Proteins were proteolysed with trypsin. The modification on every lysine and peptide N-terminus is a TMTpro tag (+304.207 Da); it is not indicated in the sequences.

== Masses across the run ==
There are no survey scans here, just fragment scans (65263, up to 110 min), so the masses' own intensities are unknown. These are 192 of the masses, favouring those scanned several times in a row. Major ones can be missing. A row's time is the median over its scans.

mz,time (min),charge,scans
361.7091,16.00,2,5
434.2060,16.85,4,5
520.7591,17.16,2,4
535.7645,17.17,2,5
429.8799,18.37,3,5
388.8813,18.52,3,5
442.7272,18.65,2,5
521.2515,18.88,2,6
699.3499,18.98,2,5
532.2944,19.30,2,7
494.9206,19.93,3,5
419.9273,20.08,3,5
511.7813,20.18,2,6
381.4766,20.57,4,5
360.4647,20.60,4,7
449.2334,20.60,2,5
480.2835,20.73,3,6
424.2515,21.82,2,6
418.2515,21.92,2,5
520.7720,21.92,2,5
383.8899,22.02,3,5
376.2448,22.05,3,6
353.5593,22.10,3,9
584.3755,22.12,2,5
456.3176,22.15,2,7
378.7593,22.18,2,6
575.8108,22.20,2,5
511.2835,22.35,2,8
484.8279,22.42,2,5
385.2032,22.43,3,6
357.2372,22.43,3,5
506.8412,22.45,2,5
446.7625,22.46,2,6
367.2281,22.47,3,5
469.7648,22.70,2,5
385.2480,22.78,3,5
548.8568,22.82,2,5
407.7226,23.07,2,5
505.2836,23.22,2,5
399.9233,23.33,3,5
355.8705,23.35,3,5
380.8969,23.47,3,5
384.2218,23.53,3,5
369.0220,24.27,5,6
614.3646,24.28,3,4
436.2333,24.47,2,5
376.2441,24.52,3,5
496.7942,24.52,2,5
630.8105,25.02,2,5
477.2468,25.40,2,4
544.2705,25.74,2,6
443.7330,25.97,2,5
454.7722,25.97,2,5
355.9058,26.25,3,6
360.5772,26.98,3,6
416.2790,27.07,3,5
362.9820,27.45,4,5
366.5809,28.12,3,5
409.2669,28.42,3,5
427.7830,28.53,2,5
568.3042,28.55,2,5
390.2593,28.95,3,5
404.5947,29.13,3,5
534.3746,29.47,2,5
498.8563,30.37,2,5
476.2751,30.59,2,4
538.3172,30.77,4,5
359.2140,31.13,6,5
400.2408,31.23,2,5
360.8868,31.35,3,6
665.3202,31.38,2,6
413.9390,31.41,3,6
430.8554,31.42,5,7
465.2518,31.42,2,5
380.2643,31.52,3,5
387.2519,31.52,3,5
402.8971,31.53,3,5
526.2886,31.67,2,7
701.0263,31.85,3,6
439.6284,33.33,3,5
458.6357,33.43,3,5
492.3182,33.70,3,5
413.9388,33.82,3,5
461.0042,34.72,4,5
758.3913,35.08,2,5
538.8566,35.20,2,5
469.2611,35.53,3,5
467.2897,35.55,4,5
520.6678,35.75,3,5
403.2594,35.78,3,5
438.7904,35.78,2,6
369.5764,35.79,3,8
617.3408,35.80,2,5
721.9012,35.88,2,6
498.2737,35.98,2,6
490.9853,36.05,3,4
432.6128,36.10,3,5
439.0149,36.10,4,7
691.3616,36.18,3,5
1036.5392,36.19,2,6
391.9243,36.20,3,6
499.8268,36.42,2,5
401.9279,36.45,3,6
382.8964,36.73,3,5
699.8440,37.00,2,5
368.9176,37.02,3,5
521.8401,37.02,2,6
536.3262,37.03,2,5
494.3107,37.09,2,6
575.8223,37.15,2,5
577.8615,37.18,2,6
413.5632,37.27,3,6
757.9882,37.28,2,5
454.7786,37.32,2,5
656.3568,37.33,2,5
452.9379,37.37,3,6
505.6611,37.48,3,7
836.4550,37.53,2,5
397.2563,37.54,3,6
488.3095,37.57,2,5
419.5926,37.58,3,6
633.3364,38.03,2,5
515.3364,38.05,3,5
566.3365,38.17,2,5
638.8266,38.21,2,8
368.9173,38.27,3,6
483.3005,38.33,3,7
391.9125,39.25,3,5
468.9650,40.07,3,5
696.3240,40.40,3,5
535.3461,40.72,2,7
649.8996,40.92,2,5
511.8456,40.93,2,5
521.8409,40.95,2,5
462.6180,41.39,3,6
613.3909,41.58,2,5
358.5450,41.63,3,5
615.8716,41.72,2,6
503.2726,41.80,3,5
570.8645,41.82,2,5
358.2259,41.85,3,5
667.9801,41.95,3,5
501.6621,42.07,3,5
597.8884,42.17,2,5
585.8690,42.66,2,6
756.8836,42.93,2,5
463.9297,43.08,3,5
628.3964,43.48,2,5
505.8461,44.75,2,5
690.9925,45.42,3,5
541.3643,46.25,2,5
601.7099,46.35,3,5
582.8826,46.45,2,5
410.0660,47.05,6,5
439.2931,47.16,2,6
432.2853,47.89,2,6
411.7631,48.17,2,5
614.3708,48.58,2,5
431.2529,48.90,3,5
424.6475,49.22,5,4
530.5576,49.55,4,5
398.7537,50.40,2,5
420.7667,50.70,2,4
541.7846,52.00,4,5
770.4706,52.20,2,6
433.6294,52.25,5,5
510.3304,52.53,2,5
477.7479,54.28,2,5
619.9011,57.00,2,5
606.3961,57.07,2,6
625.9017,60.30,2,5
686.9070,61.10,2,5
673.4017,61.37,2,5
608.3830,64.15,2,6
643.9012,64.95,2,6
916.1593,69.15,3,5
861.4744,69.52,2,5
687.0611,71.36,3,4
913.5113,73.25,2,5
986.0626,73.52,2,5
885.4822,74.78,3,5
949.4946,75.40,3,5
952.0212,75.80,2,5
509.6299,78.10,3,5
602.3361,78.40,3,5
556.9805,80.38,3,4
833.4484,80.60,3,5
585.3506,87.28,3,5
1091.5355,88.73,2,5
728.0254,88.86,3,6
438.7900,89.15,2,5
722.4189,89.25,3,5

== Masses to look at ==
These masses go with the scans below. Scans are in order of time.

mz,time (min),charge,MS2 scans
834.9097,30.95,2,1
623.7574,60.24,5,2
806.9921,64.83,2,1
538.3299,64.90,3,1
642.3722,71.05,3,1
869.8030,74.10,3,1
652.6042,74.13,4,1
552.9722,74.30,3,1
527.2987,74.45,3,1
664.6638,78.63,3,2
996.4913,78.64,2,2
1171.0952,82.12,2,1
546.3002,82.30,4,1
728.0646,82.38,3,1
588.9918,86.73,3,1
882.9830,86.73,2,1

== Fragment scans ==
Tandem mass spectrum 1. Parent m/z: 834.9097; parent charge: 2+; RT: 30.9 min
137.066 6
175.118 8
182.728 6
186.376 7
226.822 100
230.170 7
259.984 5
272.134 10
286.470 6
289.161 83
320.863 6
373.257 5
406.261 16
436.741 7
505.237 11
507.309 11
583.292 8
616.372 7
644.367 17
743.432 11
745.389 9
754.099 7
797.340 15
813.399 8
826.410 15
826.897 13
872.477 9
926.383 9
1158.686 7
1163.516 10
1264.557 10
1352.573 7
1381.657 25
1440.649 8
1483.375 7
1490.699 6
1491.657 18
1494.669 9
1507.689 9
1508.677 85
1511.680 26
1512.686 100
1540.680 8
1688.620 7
Proposed peptide: TTHVEYETDNR (high)
Labelled peaks: {"175.12": "y1", "272.13": "y2-NH3", "289.16": "y2", "406.26": "b1", "436.74": "b5^2", "505.24": "y4", "507.31": "b2", "616.37": "a3", "644.37": "b3", "743.43": "b4", "797.34": "y6", "872.48": "b5", "926.38": "y7"}

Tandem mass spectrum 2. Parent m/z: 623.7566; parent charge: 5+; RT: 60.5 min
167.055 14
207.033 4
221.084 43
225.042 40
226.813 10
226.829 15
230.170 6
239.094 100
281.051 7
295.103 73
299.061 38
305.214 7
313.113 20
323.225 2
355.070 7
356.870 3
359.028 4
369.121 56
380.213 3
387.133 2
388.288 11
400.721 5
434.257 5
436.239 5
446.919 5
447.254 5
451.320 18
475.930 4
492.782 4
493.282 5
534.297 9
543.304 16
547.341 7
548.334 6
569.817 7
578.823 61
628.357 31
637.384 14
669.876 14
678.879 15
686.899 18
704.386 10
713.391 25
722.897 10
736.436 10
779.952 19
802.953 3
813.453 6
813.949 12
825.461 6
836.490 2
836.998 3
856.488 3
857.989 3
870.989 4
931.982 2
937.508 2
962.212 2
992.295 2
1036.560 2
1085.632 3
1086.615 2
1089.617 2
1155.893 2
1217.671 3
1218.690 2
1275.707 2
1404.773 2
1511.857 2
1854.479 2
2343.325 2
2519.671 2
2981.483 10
Proposed peptide: RSHDALTAVTSLSVDKTSGEK (high)
Labelled peaks: {"305.21": "tag ion", "400.72": "b4^2", "436.24": "b5^2", "451.32": "y1", "492.78": "b6^2", "493.28": "b6^2+i", "534.30": "b7-H2O^2", "543.30": "b7^2", "569.82": "b8-H2O^2", "578.82": "b8^2", "628.36": "b9^2", "637.38": "y3", "669.88": "b10-H2O^2", "678.88": "b10^2", "686.90": "y7^2", "713.39": "b11-H2O^2", "736.44": "y8^2", "779.95": "y9^2", "813.45": "b13-H2O^2", "813.95": "b13-NH3^2", "825.46": "y5", "836.49": "y10^2", "837.00": "y10^2+i", "1275.71": "y19-NH3^2"}

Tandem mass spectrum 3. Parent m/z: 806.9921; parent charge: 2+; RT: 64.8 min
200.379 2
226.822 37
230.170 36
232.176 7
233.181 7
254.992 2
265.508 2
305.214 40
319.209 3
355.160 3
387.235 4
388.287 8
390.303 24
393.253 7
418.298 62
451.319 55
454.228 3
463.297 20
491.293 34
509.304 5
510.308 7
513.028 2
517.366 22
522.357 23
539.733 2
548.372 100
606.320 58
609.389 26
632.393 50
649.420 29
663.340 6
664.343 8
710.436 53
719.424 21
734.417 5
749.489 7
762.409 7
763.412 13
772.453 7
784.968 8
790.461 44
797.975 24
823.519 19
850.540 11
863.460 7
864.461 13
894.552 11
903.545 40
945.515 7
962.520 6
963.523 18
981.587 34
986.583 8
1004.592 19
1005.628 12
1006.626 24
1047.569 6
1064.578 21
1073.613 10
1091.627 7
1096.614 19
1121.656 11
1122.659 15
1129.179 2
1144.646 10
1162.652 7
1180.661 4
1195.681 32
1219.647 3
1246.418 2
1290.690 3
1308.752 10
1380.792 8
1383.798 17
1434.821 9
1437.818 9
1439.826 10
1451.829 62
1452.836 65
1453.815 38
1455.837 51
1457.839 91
Proposed peptide: IVDSAITSAK (high)
Labelled peaks: {"305.21": "tag ion", "390.30": "a1", "418.30": "b1", "451.32": "y1", "491.29": "y7^2", "517.37": "b2", "522.36": "y2", "609.39": "y3", "632.39": "b3", "710.44": "y4", "719.42": "b4", "772.45": "b5-H2O", "790.46": "b5", "823.52": "y5", "894.55": "y6", "903.55": "b6", "981.59": "y7", "986.58": "b7-H2O", "1004.59": "b7", "1073.61": "b8-H2O", "1091.63": "b8", "1096.61": "y8", "1144.65": "b9-H2O", "1162.65": "b9", "1195.68": "y9"}

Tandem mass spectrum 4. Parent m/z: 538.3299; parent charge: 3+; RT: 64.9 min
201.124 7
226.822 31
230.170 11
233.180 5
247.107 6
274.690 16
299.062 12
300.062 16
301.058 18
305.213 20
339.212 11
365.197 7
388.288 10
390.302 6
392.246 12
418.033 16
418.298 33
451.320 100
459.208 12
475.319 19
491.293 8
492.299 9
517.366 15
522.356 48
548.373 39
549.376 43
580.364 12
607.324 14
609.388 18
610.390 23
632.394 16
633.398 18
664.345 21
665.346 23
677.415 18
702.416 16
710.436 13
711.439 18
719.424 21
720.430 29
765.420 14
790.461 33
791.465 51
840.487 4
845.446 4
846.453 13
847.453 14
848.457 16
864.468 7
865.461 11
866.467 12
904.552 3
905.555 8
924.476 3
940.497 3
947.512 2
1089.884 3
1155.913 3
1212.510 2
Same neutral mass as scan 3, in a different charge state and at about the same time. Recurring here: that scan's b3, b4, b5, y1, y2, y3, y4 and y7^2.
Proposed peptide: IVDSAITSAK (high)
Labelled peaks: {"305.21": "tag ion", "390.30": "a1", "418.30": "b1", "451.32": "y1", "491.29": "y7^2", "517.37": "b2", "522.36": "y2", "609.39": "y3", "632.39": "b3", "710.44": "y4", "719.42": "b4", "790.46": "b5"}

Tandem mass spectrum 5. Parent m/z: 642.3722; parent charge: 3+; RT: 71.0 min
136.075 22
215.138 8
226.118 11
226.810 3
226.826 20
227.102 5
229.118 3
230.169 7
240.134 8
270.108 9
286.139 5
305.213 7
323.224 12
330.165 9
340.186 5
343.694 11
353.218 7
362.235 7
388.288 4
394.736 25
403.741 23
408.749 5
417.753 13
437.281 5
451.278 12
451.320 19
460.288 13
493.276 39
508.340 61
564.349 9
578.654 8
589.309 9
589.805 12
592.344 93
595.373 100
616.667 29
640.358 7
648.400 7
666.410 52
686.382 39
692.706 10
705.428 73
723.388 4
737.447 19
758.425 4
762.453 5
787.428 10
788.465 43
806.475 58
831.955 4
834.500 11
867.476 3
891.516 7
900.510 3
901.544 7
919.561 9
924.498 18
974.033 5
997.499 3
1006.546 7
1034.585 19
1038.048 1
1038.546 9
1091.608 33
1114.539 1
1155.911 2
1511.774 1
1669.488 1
Proposed peptide: GMVITIDGPAASGK (high)
Labelled peaks: {"215.14": "int(IT)", "226.12": "int(GPA)", "229.12": "int(ID)", "240.13": "int(PAA)", "270.11": "int(DGP)", "286.14": "int(IDG)", "305.21": "tag ion", "330.17": "int(TID)", "362.24": "b1", "408.75": "y6-H2O^2", "417.75": "y6^2", "451.32": "y1", "493.28": "b2", "508.34": "y2", "564.35": "a3", "592.34": "b3", "595.37": "y3", "648.40": "y4-H2O", "666.41": "y4", "705.43": "b4", "737.45": "y5", "788.47": "b5-H2O", "806.48": "b5", "834.50": "y6", "891.52": "y7", "901.54": "b6-H2O", "919.56": "b6", "1006.55": "y8", "1034.59": "b7", "1091.61": "b8"}

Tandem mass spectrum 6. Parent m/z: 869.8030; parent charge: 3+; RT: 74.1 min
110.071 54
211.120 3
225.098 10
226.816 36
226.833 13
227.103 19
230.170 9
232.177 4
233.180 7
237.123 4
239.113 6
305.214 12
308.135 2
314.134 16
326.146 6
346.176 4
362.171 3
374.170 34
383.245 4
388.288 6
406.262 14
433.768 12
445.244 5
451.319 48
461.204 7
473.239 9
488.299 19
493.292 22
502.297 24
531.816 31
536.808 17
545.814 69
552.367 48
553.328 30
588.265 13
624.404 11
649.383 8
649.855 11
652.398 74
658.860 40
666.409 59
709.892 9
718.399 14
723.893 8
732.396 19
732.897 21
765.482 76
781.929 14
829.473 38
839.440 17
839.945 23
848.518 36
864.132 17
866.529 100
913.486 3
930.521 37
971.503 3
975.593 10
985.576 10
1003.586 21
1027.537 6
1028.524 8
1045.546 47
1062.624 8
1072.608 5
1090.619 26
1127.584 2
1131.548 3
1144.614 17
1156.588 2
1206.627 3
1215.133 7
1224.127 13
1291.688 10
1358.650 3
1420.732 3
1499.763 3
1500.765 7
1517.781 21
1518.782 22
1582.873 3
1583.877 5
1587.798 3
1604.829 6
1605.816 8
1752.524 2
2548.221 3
Proposed peptide: TFVLTHSPEFVDTYNTK (high)
Labelled peaks: {"110.07": "H immonium", "211.12": "int(TH-CO)", "225.10": "int(HS)", "227.10": "int(PE)", "239.11": "int(TH)", "305.21": "tag ion", "308.14": "int(THS-H2O)", "314.13": "int(SPE)", "326.15": "int(THS)", "362.17": "int(FVD)", "374.17": "int(PEF)", "406.26": "b1", "451.32": "y1", "461.20": "int(SPEF)", "473.24": "int(PEFV)", "493.29": "b6-H2O^2", "502.30": "b6^2", "536.81": "b7-H2O^2", "545.81": "b7^2", "552.37": "y2", "553.33": "b2", "588.27": "int(PEFVD)", "624.40": "a3", "649.38": "y3-NH3", "649.86": "b9-H2O^2", "652.40": "b3", "658.86": "b9^2", "666.41": "y3", "732.40": "b10^2", "732.90": "b10^2+i", "765.48": "b4", "781.93": "b11^2", "829.47": "y4", "839.44": "b12^2", "839.95": "b12^2+i", "848.52": "b5-H2O", "864.13": "precursor-NH3^3", "866.53": "b5", "913.49": "y5-NH3", "930.52": "y5", "971.50": "b14^2", "975.59": "a6", "985.58": "b6-H2O", "1003.59": "b6", "1027.54": "y6-H2O", "1028.52": "b15^2", "1045.55": "y6", "1062.62": "a7", "1072.61": "b7-H2O", "1090.62": "b7", "1127.58": "y7-NH3", "1144.61": "y7", "1291.69": "y8", "1420.73": "y9", "1499.76": "y10-H2O", "1500.77": "y10-NH3", "1517.78": "y10", "1518.78": "y10+i", "1587.80": "y11-NH3"}

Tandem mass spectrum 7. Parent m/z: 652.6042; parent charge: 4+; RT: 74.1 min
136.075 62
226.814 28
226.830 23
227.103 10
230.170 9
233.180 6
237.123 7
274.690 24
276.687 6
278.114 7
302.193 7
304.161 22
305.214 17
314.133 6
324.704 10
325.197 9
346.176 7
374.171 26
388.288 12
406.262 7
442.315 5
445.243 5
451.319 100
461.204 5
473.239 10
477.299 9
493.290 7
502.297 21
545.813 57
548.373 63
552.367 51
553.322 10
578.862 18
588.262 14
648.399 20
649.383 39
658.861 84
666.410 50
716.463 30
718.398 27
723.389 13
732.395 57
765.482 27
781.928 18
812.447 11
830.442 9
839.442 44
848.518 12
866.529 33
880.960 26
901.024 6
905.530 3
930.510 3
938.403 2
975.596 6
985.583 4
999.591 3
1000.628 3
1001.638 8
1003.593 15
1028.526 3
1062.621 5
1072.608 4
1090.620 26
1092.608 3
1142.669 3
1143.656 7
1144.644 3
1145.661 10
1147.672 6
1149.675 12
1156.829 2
Same neutral mass as scan 6, in a different charge state and at about the same time. Recurring here: scan 6's b9^2, b10^2, b11^2, b12^2, b15^2, y1, y2 and y3.
Proposed peptide: TFVLTHSPEFVDTYNTK (high)
Labelled peaks: {"136.08": "Y immonium", "227.10": "int(PE)", "276.69": "y2^2", "278.11": "int(YN)", "305.21": "tag ion", "314.13": "int(SPE)", "324.70": "y3-H2O^2", "325.20": "y3-NH3^2", "374.17": "int(PEF)", "406.26": "b1", "451.32": "y1", "461.20": "int(SPEF)", "473.24": "int(PEFV)", "493.29": "b6-H2O^2", "502.30": "b6^2", "545.81": "b7^2", "552.37": "y2", "588.26": "int(PEFVD)", "648.40": "y3-H2O", "649.38": "y3-NH3", "658.86": "b9^2", "666.41": "y3", "723.39": "b10-H2O^2", "732.40": "b10^2", "765.48": "b4", "781.93": "b11^2", "812.45": "y4-NH3", "830.44": "b12-H2O^2", "839.44": "b12^2", "848.52": "b5-H2O", "866.53": "b5", "880.96": "b13-H2O^2", "975.60": "a6", "985.58": "b6-H2O", "1003.59": "b6", "1028.53": "b15^2", "1062.62": "a7", "1072.61": "b7-H2O", "1090.62": "b7"}

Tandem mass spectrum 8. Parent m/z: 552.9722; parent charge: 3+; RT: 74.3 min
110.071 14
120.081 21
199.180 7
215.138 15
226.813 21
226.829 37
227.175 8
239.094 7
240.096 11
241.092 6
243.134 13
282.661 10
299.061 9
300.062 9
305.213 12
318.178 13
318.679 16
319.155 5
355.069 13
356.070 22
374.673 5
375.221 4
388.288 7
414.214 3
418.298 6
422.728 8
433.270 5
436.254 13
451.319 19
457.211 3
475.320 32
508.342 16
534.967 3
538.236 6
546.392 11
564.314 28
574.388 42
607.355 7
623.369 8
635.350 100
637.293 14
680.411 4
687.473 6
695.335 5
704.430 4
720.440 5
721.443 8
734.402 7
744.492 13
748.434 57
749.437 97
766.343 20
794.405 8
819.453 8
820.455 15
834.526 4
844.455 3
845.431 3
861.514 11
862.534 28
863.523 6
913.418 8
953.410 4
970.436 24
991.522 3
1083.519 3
Proposed peptide: LGVLGFEVD[Dehydrated]HER (low) or LGVLGFEVDHE[Dehydrated]R (very low)
Labelled peaks for the leading candidate: {"110.07": "H immonium", "120.08": "F immonium", "305.21": "tag ion", "318.18": "int(LGF)", "319.16": "y5^2", "374.67": "y6-H2O^2", "418.30": "b1", "457.21": "y7^2", "475.32": "b2", "538.24": "y4", "546.39": "a3", "574.39": "b3", "687.47": "b4", "744.49": "b5", "766.34": "y6", "913.42": "y7", "953.41": "y8-NH3", "970.44": "y8", "1083.52": "y9"}

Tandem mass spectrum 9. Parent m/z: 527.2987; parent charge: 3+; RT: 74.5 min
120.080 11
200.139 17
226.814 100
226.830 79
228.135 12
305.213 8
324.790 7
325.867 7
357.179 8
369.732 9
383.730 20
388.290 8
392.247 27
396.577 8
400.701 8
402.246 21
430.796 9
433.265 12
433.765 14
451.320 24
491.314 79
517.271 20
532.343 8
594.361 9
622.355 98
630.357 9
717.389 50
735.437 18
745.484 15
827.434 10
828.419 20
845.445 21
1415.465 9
Proposed peptide: SVMLQSLN[Deamidated]NIR (high)
Labelled peaks: {"200.14": "int(NI-CO)", "228.14": "int(NI)", "305.21": "tag ion", "392.25": "b1", "402.25": "y3", "491.31": "b2", "517.27": "y4", "594.36": "a3", "622.36": "b3", "630.36": "y5", "717.39": "y6", "735.44": "b4", "827.43": "y7-H2O", "828.42": "y7-NH3", "845.45": "y7"}

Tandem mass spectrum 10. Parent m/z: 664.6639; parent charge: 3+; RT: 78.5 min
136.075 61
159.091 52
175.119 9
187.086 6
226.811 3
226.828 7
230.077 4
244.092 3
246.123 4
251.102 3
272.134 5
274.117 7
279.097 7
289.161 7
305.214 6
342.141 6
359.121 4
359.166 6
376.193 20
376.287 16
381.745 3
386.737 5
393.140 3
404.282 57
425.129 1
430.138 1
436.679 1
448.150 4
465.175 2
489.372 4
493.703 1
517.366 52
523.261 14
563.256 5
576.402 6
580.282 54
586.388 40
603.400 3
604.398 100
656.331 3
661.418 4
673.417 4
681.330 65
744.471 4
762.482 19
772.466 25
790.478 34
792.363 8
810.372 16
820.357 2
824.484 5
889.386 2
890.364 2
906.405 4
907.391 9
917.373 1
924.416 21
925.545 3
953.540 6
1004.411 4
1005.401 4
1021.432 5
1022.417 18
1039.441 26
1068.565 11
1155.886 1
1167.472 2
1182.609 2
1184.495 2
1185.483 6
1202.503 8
Proposed peptide: VLSWYDNETGFSNR (high)
Labelled peaks: {"136.08": "Y immonium", "159.09": "W immonium", "175.12": "y1", "230.08": "int(DN)", "244.09": "int(NE)", "246.12": "int(SW-CO)", "251.10": "int(YD-CO)", "272.13": "y2-NH3", "274.12": "int(SW)", "279.10": "int(YD)", "289.16": "y2", "305.21": "tag ion", "359.12": "int(DNE)", "359.17": "y3-NH3", "376.19": "y3", "376.29": "a1", "393.14": "int(YDN)", "404.28": "b1", "465.18": "int(WYD)", "489.37": "a2", "517.37": "b2", "523.26": "y4", "563.26": "y5-NH3", "576.40": "a3", "580.28": "y5", "586.39": "b3-H2O", "604.40": "b3", "681.33": "y6", "762.48": "a4", "772.47": "b4-H2O", "790.48": "b4", "792.36": "y7-H2O", "810.37": "y7", "906.41": "y8-H2O", "907.39": "y8-NH3", "924.42": "y8", "925.55": "a5", "953.54": "b5", "1021.43": "y9-H2O", "1022.42": "y9-NH3", "1039.44": "y9", "1068.57": "b6", "1182.61": "b7", "1184.50": "y10-H2O", "1185.48": "y10-NH3", "1202.50": "y10"}

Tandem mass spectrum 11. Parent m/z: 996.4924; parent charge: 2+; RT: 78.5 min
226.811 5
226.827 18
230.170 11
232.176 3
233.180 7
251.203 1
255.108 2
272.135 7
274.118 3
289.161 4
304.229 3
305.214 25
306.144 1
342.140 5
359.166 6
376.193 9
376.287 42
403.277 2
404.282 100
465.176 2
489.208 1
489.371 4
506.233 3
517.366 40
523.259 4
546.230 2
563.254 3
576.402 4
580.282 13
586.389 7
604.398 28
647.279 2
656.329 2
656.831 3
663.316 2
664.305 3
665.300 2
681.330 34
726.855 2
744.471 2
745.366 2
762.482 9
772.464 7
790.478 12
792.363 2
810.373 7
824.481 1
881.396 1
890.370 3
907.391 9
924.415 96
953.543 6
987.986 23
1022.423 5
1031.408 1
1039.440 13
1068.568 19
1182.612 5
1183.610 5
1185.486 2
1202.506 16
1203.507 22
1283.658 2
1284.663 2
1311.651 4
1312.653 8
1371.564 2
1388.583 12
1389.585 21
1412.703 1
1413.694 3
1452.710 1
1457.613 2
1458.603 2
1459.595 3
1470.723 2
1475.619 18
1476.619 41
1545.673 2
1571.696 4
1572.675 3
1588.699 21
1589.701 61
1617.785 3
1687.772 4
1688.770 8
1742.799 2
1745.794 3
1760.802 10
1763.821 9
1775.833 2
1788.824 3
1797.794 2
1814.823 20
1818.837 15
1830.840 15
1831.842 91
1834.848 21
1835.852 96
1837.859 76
Same neutral mass as scan 10, at another charge and at about the same time. Recurring here: that scan's y3, y4, y5, y6, y7, y8, y9 and y10.
Proposed peptide: VLSWYDNETGFSNR (high)
Labelled peaks: {"272.14": "y2-NH3", "274.12": "int(SW)", "289.16": "y2", "305.21": "tag ion", "306.14": "int(TGF)", "359.17": "y3-NH3", "376.19": "y3", "376.29": "a1", "404.28": "b1", "465.18": "int(WYD)", "489.37": "a2", "506.23": "y4-NH3", "517.37": "b2", "523.26": "y4", "563.25": "y5-NH3", "576.40": "a3", "580.28": "y5", "586.39": "b3-H2O", "604.40": "b3", "663.32": "y6-H2O", "664.31": "y6-NH3", "681.33": "y6", "762.48": "a4", "772.46": "b4-H2O", "790.48": "b4", "792.36": "y7-H2O", "810.37": "y7", "907.39": "y8-NH3", "924.42": "y8", "953.54": "b5", "987.99": "precursor-NH3^2", "1022.42": "y9-NH3", "1039.44": "y9", "1068.57": "b6", "1182.61": "b7", "1183.61": "b7+i", "1185.49": "y10-NH3", "1202.51": "y10", "1203.51": "y10+i", "1283.66": "a8", "1284.66": "a8+i", "1311.65": "b8", "1371.56": "y11-NH3", "1388.58": "y11", "1389.59": "y11+i", "1412.70": "b9", "1457.61": "y12-H2O", "1475.62": "y12", "1588.70": "y13"}

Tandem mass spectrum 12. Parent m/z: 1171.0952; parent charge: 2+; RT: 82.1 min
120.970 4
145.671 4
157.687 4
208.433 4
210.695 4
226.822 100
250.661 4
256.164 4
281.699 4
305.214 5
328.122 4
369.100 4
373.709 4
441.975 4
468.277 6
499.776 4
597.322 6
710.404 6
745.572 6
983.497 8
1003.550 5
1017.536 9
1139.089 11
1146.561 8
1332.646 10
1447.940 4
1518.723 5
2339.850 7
Proposed peptide: YEIGTDYWWM[Oxidation]KPQ (high)
Labelled peaks: {"305.21": "tag ion", "468.28": "b1", "597.32": "b2", "710.40": "b3", "983.50": "b6", "1139.09": "precursor-CH4SO^2", "1146.56": "b7", "1332.65": "b8", "1518.72": "b9"}

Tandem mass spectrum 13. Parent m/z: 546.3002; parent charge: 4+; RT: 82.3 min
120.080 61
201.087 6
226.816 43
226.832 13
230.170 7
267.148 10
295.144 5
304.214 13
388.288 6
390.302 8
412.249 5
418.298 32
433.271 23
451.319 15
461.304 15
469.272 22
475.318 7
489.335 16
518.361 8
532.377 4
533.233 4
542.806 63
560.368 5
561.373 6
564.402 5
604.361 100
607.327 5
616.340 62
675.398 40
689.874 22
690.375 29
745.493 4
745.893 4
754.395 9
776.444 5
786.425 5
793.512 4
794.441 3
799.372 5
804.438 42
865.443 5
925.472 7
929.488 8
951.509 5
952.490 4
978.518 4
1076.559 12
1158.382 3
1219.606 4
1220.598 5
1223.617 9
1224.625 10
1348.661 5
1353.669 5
Proposed peptide: LADAEFFFNTDRK (high)
Labelled peaks: {"120.08": "F immonium", "201.09": "int(AE)", "267.15": "int(FF-CO)", "295.14": "int(FF)", "304.21": "y2^2", "390.30": "a1", "412.25": "y4^2", "418.30": "b1", "451.32": "y1", "469.27": "y5^2", "489.34": "b2", "542.81": "y6^2", "604.36": "b3", "616.34": "y7^2", "675.40": "b4", "689.87": "y8^2", "690.38": "y8^2+i", "754.40": "y9^2", "776.44": "a5", "786.43": "b5-H2O", "804.44": "b5", "951.51": "b6"}

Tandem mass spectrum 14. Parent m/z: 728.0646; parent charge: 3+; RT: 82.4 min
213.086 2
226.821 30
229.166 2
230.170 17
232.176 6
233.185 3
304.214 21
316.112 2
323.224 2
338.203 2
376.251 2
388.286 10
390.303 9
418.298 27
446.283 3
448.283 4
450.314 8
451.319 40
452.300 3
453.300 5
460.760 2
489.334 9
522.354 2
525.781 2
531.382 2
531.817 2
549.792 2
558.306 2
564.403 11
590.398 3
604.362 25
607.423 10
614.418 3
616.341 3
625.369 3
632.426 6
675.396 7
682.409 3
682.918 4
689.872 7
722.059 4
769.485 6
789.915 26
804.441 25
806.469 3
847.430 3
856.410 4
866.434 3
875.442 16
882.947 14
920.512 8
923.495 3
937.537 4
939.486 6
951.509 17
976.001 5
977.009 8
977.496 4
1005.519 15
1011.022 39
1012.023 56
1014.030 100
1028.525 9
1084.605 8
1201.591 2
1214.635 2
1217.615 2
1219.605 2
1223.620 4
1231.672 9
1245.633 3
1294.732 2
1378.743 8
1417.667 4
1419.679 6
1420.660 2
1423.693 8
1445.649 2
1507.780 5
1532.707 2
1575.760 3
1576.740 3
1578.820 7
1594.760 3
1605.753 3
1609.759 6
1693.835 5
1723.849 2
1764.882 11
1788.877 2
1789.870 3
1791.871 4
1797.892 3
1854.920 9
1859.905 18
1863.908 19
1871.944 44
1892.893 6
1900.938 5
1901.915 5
Same neutral mass as scan 13, at another charge and at about the same time. Recurring here: scan 13's b3, b4, b5, b6, y1, y2^2, y7^2 and y8^2.
Proposed peptide: LADAEFFFNTDRK (high)
Labelled peaks: {"304.21": "y2^2", "316.11": "int(DAE)", "390.30": "a1", "418.30": "b1", "451.32": "y1", "460.76": "y5-NH3^2", "489.33": "b2", "590.40": "y2-NH3", "604.36": "b3", "607.42": "y2", "616.34": "y7^2", "675.40": "b4", "689.87": "y8^2", "722.06": "precursor-H2O^3", "789.92": "y10^2", "804.44": "b5", "806.47": "y4-NH3", "847.43": "y11^2", "866.43": "b12^2", "882.95": "y12^2", "920.51": "y5-NH3", "937.54": "y5", "951.51": "b6", "1084.61": "y6", "1231.67": "y7", "1378.74": "y8", "1507.78": "y9", "1575.76": "b11", "1578.82": "y10", "1693.84": "y11", "1764.88": "y12"}

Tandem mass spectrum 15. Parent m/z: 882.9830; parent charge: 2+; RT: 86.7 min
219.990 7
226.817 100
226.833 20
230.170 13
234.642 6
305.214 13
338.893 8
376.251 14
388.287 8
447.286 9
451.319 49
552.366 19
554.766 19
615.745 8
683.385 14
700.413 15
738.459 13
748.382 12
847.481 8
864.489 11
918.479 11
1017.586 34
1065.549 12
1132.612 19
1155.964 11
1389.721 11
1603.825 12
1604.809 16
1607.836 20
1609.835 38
Proposed peptide: AAADDGLFPPIFAR (fairly high)
Labelled peaks: {"305.21": "tag ion", "376.25": "b1", "447.29": "b2", "683.39": "y6-NH3", "700.41": "y6", "748.38": "b5", "847.48": "y7", "918.48": "b7", "1017.59": "y9", "1065.55": "b8", "1132.61": "y10", "1389.72": "y13"}

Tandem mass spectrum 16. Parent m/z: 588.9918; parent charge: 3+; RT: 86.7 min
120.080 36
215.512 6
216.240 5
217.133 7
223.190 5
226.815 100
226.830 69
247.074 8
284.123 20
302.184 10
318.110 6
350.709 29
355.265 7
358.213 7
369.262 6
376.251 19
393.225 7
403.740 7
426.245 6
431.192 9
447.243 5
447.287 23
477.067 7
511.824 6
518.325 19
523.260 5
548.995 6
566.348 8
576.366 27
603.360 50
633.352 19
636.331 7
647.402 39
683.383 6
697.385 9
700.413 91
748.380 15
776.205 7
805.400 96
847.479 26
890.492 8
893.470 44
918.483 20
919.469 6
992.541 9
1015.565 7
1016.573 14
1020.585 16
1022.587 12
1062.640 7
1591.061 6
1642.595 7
The same neutral mass as scan 15, at another charge and at about the same time. Recurring here: scan 15's b1, b2, b5, b7, y6 and y7.
Proposed peptide: AAADDGLFPPIFAR (high)
Labelled peaks: {"120.08": "F immonium", "302.18": "y5^2", "350.71": "y6^2", "358.21": "int(LFP)", "376.25": "b1", "393.23": "y3", "447.29": "b2", "518.33": "b3", "603.36": "y5", "633.35": "b4", "683.38": "y6-NH3", "700.41": "y6", "748.38": "b5", "805.40": "b6", "847.48": "y7", "890.49": "a7", "918.48": "b7"}

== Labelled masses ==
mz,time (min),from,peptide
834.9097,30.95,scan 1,TTHVEYETDNR
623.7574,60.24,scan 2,RSHDALTAVTSLSVDKTSGEK
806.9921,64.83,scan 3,IVDSAITSAK
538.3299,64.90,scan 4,IVDSAITSAK
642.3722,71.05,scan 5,GMVITIDGPAASGK
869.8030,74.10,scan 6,TFVLTHSPEFVDTYNTK
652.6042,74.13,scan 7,TFVLTHSPEFVDTYNTK
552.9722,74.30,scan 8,LGVLGFEVD[Dehydrated]HER (site uncertain)
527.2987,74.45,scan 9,SVMLQSLN[Deamidated]NIR
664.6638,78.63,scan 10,VLSWYDNETGFSNR
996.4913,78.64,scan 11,VLSWYDNETGFSNR
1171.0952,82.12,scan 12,YEIGTDYWWM[Oxidation]KPQ
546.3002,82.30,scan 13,LADAEFFFNTDRK
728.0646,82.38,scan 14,LADAEFFFNTDRK
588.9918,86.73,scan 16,AAADDGLFPPIFAR
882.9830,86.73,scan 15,AAADDGLFPPIFAR